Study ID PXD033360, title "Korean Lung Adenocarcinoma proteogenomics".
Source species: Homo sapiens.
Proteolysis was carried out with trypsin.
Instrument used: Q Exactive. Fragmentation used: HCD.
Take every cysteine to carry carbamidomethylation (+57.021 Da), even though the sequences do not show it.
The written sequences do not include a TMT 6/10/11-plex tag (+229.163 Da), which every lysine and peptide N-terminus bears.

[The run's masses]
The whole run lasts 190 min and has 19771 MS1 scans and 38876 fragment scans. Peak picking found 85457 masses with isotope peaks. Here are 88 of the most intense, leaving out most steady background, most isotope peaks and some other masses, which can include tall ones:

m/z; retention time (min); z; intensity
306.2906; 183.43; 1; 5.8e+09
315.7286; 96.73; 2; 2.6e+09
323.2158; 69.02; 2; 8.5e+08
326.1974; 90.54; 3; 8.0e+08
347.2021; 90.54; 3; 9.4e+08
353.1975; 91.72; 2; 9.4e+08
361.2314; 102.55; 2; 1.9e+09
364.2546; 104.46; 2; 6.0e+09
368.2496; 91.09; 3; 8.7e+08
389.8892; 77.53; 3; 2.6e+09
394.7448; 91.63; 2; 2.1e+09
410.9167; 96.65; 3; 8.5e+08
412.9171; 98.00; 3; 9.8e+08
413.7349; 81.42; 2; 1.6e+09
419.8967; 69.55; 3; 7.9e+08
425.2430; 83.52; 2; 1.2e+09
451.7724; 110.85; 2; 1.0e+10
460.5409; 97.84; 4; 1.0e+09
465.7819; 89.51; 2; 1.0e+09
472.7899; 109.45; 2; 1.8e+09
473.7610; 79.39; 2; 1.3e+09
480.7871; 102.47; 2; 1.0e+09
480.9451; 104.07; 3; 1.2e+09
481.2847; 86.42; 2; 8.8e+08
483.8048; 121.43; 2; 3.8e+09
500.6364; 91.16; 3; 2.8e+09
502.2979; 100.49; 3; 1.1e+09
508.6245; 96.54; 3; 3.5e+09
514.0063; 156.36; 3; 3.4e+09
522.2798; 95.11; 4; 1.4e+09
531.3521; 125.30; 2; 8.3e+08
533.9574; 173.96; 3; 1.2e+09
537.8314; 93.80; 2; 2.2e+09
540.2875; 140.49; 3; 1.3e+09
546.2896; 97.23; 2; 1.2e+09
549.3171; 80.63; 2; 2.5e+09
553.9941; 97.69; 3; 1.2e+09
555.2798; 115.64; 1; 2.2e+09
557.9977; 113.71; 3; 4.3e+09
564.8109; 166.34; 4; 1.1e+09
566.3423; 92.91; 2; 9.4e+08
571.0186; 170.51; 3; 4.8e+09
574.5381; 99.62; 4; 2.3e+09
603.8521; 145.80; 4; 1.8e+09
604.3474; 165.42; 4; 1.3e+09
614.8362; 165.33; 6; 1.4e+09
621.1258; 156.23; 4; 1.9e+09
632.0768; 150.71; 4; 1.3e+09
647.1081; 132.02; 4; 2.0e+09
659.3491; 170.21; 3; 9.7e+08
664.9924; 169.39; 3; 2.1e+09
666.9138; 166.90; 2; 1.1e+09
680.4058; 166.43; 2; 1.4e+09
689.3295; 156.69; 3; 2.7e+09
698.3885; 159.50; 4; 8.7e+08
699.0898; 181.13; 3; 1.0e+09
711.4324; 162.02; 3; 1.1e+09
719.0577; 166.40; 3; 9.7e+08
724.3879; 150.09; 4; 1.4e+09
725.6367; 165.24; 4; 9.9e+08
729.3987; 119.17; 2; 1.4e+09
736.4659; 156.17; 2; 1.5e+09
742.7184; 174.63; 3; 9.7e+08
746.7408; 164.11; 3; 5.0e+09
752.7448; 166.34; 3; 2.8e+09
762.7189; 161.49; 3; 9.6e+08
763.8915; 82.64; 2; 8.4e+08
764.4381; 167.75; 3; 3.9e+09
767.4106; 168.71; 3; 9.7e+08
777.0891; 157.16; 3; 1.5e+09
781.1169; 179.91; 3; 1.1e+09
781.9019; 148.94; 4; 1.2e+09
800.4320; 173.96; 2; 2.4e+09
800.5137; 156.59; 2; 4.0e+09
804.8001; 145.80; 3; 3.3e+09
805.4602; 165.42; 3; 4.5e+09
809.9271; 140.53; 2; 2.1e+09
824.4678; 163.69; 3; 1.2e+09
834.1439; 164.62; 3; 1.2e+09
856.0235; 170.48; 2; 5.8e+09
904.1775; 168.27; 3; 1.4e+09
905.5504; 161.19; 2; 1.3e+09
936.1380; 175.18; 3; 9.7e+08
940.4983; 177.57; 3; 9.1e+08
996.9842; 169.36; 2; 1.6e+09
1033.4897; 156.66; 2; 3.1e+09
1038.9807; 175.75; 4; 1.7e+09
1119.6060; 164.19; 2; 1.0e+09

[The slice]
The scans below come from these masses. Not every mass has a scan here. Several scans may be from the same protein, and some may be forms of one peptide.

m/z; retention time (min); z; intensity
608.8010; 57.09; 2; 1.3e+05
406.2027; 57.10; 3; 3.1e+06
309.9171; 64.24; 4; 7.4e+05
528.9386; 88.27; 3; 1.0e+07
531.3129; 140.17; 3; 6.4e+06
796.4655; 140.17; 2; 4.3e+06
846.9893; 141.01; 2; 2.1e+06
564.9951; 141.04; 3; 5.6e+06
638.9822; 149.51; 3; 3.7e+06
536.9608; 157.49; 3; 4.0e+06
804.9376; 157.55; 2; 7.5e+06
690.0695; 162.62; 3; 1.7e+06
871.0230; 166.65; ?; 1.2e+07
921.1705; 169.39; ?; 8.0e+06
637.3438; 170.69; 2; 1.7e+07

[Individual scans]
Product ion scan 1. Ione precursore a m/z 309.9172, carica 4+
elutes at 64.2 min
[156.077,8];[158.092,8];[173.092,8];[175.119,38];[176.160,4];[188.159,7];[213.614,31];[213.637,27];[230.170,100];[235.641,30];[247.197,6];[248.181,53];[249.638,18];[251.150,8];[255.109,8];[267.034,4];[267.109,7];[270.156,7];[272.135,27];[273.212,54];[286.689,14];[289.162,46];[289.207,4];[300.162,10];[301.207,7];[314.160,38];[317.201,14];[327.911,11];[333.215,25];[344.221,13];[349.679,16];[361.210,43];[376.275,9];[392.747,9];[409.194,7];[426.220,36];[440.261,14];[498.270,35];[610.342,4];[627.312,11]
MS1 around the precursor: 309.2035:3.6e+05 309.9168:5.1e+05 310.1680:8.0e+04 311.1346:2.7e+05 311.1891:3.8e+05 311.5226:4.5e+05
What each peak is:
  230.170 intact tag
  289.162 y_2
  361.210 b_1
  314.160 b_3++
  175.119 y_1
  426.220 y_3
  498.270 b_2
  213.614 y_3++
  272.135 y_2-NH3
  333.215 a_1
  249.638 b_2++
  349.679 b_4++
  627.312 b_3
  158.092 y_1-NH3
  251.150 int(LH)
  270.156 y_4++
  267.109 int(HE)
  409.194 y_3-NH3
  610.342 y_5
Peptide: MHEALHNR (prob. 99%)
Protein: Immunoglobulin heavy constant gamma 3 (IGHG3, P01860)

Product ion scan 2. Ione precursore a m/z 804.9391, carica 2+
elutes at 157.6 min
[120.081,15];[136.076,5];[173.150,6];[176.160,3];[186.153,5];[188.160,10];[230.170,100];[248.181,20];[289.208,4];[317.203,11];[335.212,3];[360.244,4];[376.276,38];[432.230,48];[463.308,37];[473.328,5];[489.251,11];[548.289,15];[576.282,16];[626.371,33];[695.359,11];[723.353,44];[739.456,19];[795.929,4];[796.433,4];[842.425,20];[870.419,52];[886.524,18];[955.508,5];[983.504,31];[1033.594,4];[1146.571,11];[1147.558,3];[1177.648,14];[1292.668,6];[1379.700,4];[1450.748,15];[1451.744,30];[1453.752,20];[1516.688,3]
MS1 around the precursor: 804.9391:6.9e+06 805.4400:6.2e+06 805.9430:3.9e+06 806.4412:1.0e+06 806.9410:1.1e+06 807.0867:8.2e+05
What each peak is:
  230.170 intact tag
  870.419 b_6
  432.230 b_2
  723.353 b_5
  376.276 y_1
  463.308 y_2
  626.371 y_3
  983.504 b_7
  842.425 a_6
  739.456 y_4
  886.524 y_5
  576.282 b_4
  120.081 imm. F
  548.289 a_4
  1177.648 y_8
  317.203 b_1
  695.359 a_5
  1146.571 b_8
  489.251 b_3
  1292.668 y_9
  955.508 a_7
  136.076 imm. Y
  796.433 prec-H2O++ iso1
  1033.594 y_6
  289.208 a_1
  795.929 prec-H2O++
Peptide: SDGSFFLYSK (prob. 99%)
Protein: Immunoglobulin heavy constant gamma 3 (IGHG3, P01860) (or a close relative)

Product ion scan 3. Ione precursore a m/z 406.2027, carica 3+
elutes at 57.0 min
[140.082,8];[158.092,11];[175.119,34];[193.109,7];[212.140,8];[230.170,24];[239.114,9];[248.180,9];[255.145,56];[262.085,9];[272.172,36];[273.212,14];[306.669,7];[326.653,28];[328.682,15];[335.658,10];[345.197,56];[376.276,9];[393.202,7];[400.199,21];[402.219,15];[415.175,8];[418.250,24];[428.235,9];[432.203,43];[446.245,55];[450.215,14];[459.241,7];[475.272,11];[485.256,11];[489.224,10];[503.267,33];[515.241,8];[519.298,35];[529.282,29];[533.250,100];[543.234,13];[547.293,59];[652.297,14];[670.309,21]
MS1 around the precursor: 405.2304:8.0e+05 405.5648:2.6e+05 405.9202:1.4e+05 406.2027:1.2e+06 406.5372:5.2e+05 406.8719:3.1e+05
What each peak is:
  533.250 y_4
  547.293 b_3
  345.197 b_1
  255.145 y_2-NH3
  446.245 b_2
  432.203 y_3
  272.172 y_2
  519.298 a_3
  175.119 y_1
  529.282 b_3-H2O
  326.653 y_5-H2O++
  418.250 a_2
  230.170 intact tag
  400.199 prec-H2O+++
  670.309 y_5
  652.297 y_5-H2O
  158.092 y_1-NH3
  335.658 y_5++
  428.235 b_2-H2O
  262.085 int(TC)
  239.114 int(TH)
  515.241 y_4-H2O
  415.175 y_3-NH3
  393.202 b_5++
Peptide: DTTHTCPR (prob. 99%)
Protein: Immunoglobulin heavy constant gamma 3 (IGHG3, P01860)

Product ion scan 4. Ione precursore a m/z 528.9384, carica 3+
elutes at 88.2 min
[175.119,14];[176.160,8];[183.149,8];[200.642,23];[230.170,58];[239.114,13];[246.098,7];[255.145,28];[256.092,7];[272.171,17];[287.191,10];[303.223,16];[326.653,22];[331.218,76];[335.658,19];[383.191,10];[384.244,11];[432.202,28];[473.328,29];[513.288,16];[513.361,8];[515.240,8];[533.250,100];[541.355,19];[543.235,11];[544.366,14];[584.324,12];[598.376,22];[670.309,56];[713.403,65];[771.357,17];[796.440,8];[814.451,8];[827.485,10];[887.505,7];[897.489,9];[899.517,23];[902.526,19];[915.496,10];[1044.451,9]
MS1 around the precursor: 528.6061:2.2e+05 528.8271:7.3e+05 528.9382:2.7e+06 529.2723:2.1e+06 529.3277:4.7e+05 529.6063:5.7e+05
Against scan 3, the neutral mass is about 368.21 Da heavier. Recurring here: scan 3's y_1, y_2, y_3, y_4, y_5 and y_5++. Moved by the same mass: scan 3's b_1 to 713.403 (b_5 here), b_2 to 814.451 (b_6 here), b_3 to 915.496 (b_7 here).
What each peak is:
  533.250 y_4
  331.218 b_1
  713.403 b_5
  230.170 intact tag
  670.309 y_5
  432.202 y_3
  255.145 y_2-NH3
  598.376 b_4
  326.653 y_5-H2O++
  335.658 y_5++
  541.355 b_3
  771.357 y_6
  272.171 y_2
  303.223 a_1
  175.119 y_1
  239.114 int(TH)
  915.496 b_7
  383.191 int(PLGD)
  1044.451 y_9
  897.489 b_7-H2O
  513.361 a_3
  796.440 b_6-H2O
  814.451 b_6
  515.240 y_4-H2O
  887.505 a_7
Peptide: TPLGDTTHTCPR (prob. 99%)
Protein: Immunoglobulin heavy constant gamma 3 (IGHG3, P01860)

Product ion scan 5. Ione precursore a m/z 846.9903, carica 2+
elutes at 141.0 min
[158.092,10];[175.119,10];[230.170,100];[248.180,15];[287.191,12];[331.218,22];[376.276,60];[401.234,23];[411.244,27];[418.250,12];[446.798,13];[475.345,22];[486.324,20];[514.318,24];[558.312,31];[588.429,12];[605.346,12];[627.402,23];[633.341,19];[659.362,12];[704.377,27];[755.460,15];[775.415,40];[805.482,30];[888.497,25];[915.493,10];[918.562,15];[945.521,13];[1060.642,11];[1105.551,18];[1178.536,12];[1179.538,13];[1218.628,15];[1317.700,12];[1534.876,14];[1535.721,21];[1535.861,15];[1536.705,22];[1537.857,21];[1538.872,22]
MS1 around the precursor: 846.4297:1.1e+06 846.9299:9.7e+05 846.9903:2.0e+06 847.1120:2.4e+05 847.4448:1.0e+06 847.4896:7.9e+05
What each peak is:
  230.170 intact tag
  376.276 y_1
  775.415 b_7
  805.482 y_5
  704.377 b_6
  888.497 b_8
  475.345 y_2
  331.218 b_1
  633.341 b_5
  1105.551 b_10
  918.562 y_6
  1218.628 b_11
  945.521 b_9
  1317.700 b_12
  588.429 y_3
  418.250 b_2
  605.346 a_5
  1060.642 y_8
Peptide: TSGGTAALGCLVK (prob. 99%)
Protein: Immunoglobulin heavy constant gamma 3 (IGHG3, P01860) (or a close relative)

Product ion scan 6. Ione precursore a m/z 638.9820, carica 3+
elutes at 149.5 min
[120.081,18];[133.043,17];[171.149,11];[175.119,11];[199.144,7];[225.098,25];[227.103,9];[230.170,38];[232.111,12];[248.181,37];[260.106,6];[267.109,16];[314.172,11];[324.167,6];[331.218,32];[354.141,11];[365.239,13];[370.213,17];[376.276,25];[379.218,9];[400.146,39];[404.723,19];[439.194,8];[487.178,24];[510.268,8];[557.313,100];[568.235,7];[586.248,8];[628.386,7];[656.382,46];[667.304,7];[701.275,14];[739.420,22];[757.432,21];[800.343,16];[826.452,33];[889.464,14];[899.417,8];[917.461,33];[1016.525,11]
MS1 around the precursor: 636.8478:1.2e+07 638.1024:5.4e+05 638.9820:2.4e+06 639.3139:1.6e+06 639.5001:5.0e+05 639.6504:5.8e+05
What each peak is:
  557.313 b_3
  656.382 b_4
  400.146 y_3
  230.170 intact tag
  917.461 b_6
  331.218 b_1
  225.098 int(SH)
  487.178 y_4
  739.420 b_5-H2O
  757.432 b_5
  133.043 imm. C(cam)
  800.343 y_7
  267.109 int(HE)
  701.275 y_6
  889.464 a_6
  232.111 int(CV-CO)
  171.149 int(VV-CO)
  1016.525 b_7
  354.141 int(SHE)
  314.172 int(VVD)
  227.103 int(PE)
  439.194 int(DVSH)
  586.248 y_5
  899.417 y_8
  199.144 int(VV)
  568.235 y_5-H2O
  628.386 a_4
  324.167 int(VSH)
  260.106 int(CV)
Peptide: TPEVTCVVVDVSHED (prob. 99%)
Protein: Immunoglobulin heavy constant gamma 3 (IGHG3, P01860) (or a close relative)

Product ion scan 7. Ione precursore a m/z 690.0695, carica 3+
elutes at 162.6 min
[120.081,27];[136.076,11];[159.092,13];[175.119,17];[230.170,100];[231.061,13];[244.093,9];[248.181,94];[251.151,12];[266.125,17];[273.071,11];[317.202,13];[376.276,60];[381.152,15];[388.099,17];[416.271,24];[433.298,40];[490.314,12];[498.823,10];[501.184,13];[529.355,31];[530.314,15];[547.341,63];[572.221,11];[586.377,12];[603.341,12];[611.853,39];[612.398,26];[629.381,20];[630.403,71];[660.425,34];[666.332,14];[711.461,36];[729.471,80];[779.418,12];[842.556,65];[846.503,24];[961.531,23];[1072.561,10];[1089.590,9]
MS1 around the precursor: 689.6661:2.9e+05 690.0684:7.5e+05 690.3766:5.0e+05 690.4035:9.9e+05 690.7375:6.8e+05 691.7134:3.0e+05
What each peak is:
  230.170 intact tag
  729.471 b_5
  630.403 b_4
  842.556 b_6
  547.341 y_3
  376.276 y_1
  433.298 y_2
  611.853 b_9++
  711.461 b_5-H2O
  660.425 y_4
  529.355 b_3
  612.398 b_4-H2O
  416.271 b_2
  846.503 y_5
  961.531 y_6
  266.125 int(HQ)
  381.152 int(HQD)
  530.314 y_3-NH3
  159.092 imm. W
  317.202 b_1
  490.314 b_7++
  251.151 int(LH)
  603.341 b_9-NH3++
  1072.561 y_7-NH3
  244.093 int(QD)
  1089.590 y_7
Peptide: SVLTVLHQDWLNGK (prob. 99%)
Protein: Immunoglobulin heavy constant gamma 3 (IGHG3, P01860) (or a close relative)

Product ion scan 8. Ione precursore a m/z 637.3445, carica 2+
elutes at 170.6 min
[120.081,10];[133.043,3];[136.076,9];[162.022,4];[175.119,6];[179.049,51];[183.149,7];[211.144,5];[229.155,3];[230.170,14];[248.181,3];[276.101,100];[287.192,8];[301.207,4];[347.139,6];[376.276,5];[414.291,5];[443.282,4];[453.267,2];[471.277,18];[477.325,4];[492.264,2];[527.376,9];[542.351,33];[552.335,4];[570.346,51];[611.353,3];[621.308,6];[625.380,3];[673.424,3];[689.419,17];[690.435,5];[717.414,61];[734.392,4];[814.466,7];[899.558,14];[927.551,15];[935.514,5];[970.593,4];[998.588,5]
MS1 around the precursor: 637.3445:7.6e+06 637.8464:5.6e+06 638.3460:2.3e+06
What each peak is:
  276.101 y_2
  717.414 b_5
  570.346 b_4
  179.049 y_1
  542.351 a_4
  471.277 b_3
  689.419 a_5
  927.551 b_7
  230.170 intact tag
  899.558 a_7
  120.081 imm. F
  287.192 b_1
  814.466 b_6
  183.149 int(PL-CO)
  347.139 y_3
  211.144 int(PL)
  998.588 b_8
  443.282 a_3
  970.593 a_8
  552.335 b_4-H2O
  133.043 imm. C(cam)
  453.267 b_3-H2O
Peptide: GPSVFPLAPC (prob. 99%)
Protein: Immunoglobulin heavy constant gamma 3 (IGHG3, P01860) (or a close relative)

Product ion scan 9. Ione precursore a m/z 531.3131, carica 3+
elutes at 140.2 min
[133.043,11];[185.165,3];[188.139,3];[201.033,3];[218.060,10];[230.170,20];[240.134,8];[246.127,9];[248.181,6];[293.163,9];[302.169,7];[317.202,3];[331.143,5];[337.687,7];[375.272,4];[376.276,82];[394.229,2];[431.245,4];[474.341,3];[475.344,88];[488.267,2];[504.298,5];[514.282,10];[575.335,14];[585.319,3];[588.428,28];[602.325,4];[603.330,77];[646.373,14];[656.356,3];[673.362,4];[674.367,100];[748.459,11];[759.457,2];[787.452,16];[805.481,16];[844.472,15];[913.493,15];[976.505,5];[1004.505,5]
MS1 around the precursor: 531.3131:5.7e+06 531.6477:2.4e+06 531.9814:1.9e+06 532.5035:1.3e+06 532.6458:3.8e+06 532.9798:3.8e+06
Against scan 5, the neutral mass is about 101.05 Da lighter. The peaks in common include that scan's y_1, y_2, y_3 and y_5. Shifted by that mass: that scan's b_2 to 317.202 (b_1 here), b_6 to 603.330 (b_5 here), b_7 to 674.367 (b_6 here), b_8 to 787.452 (b_7 here), b_9 to 844.472 (b_8 here).
What each peak is:
  674.367 b_6
  475.344 y_2
  376.276 y_1
  603.330 b_5
  588.428 y_3
  230.170 intact tag
  805.481 y_5
  787.452 b_7
  844.472 b_8
  575.335 a_5
  646.373 a_6
  748.459 y_4
  133.043 imm. C(cam)
  514.282 b_4-H2O
  218.060 int(GC)
  1004.505 b_9
  331.143 int(LGC)
  976.505 a_9
  431.245 b_3
  585.319 b_5-H2O
  317.202 b_1
  656.356 b_6-H2O
  759.457 a_7
Peptide: SGGTAALGCLVK (prob. 99%)
Protein: Immunoglobulin heavy constant gamma 3 (IGHG3, P01860) (or a close relative)

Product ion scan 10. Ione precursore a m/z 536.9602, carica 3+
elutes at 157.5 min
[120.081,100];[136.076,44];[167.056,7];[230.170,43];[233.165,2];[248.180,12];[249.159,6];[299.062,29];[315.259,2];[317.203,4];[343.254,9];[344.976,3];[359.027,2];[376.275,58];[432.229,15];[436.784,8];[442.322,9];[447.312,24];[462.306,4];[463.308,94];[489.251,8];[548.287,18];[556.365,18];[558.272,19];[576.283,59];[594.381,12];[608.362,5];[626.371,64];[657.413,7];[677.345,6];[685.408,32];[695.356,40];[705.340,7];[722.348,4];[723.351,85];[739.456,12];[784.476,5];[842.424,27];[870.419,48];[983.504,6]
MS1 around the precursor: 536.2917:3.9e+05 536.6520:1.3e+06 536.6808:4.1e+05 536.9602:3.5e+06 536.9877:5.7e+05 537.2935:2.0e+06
Same neutral mass as scan 2, in a different charge state and at about the same time. Shared peaks include scan 2's b_4, b_5, b_6, b_7, y_1, y_2, y_3 and y_4.
What each peak is:
  120.081 imm. F
  463.308 y_2
  723.351 b_5
  626.371 y_3
  576.283 b_4
  376.275 y_1
  870.419 b_6
  136.076 imm. Y
  230.170 intact tag
  695.356 a_5
  842.424 a_6
  558.272 b_4-H2O
  548.287 a_4
  432.229 b_2
  739.456 y_4
  489.251 b_3
  705.340 b_5-H2O
  983.504 b_7
  608.362 y_3-H2O
  317.203 b_1
Peptide: SDGSFFLYSK (prob. 99%)
Protein: Immunoglobulin heavy constant gamma 3 (IGHG3, P01860) (or a close relative)

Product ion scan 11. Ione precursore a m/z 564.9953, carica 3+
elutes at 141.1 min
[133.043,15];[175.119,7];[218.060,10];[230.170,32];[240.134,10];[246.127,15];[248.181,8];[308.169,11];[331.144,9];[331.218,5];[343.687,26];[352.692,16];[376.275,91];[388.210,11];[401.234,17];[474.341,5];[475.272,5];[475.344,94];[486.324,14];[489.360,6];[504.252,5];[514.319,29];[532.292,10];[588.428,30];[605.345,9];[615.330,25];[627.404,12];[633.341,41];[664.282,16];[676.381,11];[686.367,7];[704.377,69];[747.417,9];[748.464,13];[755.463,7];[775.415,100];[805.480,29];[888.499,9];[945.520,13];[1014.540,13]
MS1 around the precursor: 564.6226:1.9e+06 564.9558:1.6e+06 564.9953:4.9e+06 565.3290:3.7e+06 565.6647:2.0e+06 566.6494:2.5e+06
Same neutral mass as scan 5, in a different charge state and at about the same time. Shared peaks include scan 5's b_6, b_7, b_8, b_9, y_1, y_2, y_3 and y_5.
What each peak is:
  775.415 b_7
  475.344 y_2
  376.275 y_1
  704.377 b_6
  633.341 b_5
  230.170 intact tag
  588.428 y_3
  805.480 y_5
  615.330 b_5-H2O
  133.043 imm. C(cam)
  945.520 b_9
  748.464 y_4
  676.381 a_6
  218.060 int(GC)
  532.292 b_4
  331.144 int(LGC)
  888.499 b_8
  605.345 a_5
  747.417 a_7
  686.367 b_6-H2O
  475.272 b_3
  331.218 b_1
Peptide: TSGGTAALGCLVK (prob. 99%)
Protein: Immunoglobulin heavy constant gamma 3 (IGHG3, P01860) (or a close relative)

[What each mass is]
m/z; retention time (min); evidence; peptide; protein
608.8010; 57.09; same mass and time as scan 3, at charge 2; DTTHTCPR; IGHG3
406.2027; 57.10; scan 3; DTTHTCPR; IGHG3
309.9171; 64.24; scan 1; MHEALHNR; IGHG3
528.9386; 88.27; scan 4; TPLGDTTHTCPR; IGHG3
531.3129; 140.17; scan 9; SGGTAALGCLVK; IGHG3 (or a close relative)
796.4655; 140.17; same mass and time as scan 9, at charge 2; SGGTAALGCLVK; IGHG3 (or a close relative)
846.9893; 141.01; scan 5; TSGGTAALGCLVK; IGHG3 (or a close relative)
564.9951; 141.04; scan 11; TSGGTAALGCLVK; IGHG3 (or a close relative)
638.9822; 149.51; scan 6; TPEVTCVVVDVSHED; IGHG3 (or a close relative)
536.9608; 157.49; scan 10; SDGSFFLYSK; IGHG3 (or a close relative)
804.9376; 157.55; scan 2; SDGSFFLYSK; IGHG3 (or a close relative)
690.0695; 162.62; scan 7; SVLTVLHQDWLNGK; IGHG3 (or a close relative)
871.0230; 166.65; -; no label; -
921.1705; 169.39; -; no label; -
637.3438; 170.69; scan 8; GPSVFPLAPC; IGHG3 (or a close relative)

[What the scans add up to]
- Scans 1, 2, 3, 4, 5, 6, 7, 8, 9, 10 and 11: 9 peptides of Immunoglobulin heavy constant gamma 3 (IGHG3, P01860). These scans cover residues 5-14, 18-30, 102-113, 186-200, 234-247, 330-339 and 358-365 of its 446 residues. 6 of the peptides could also come from a close relative.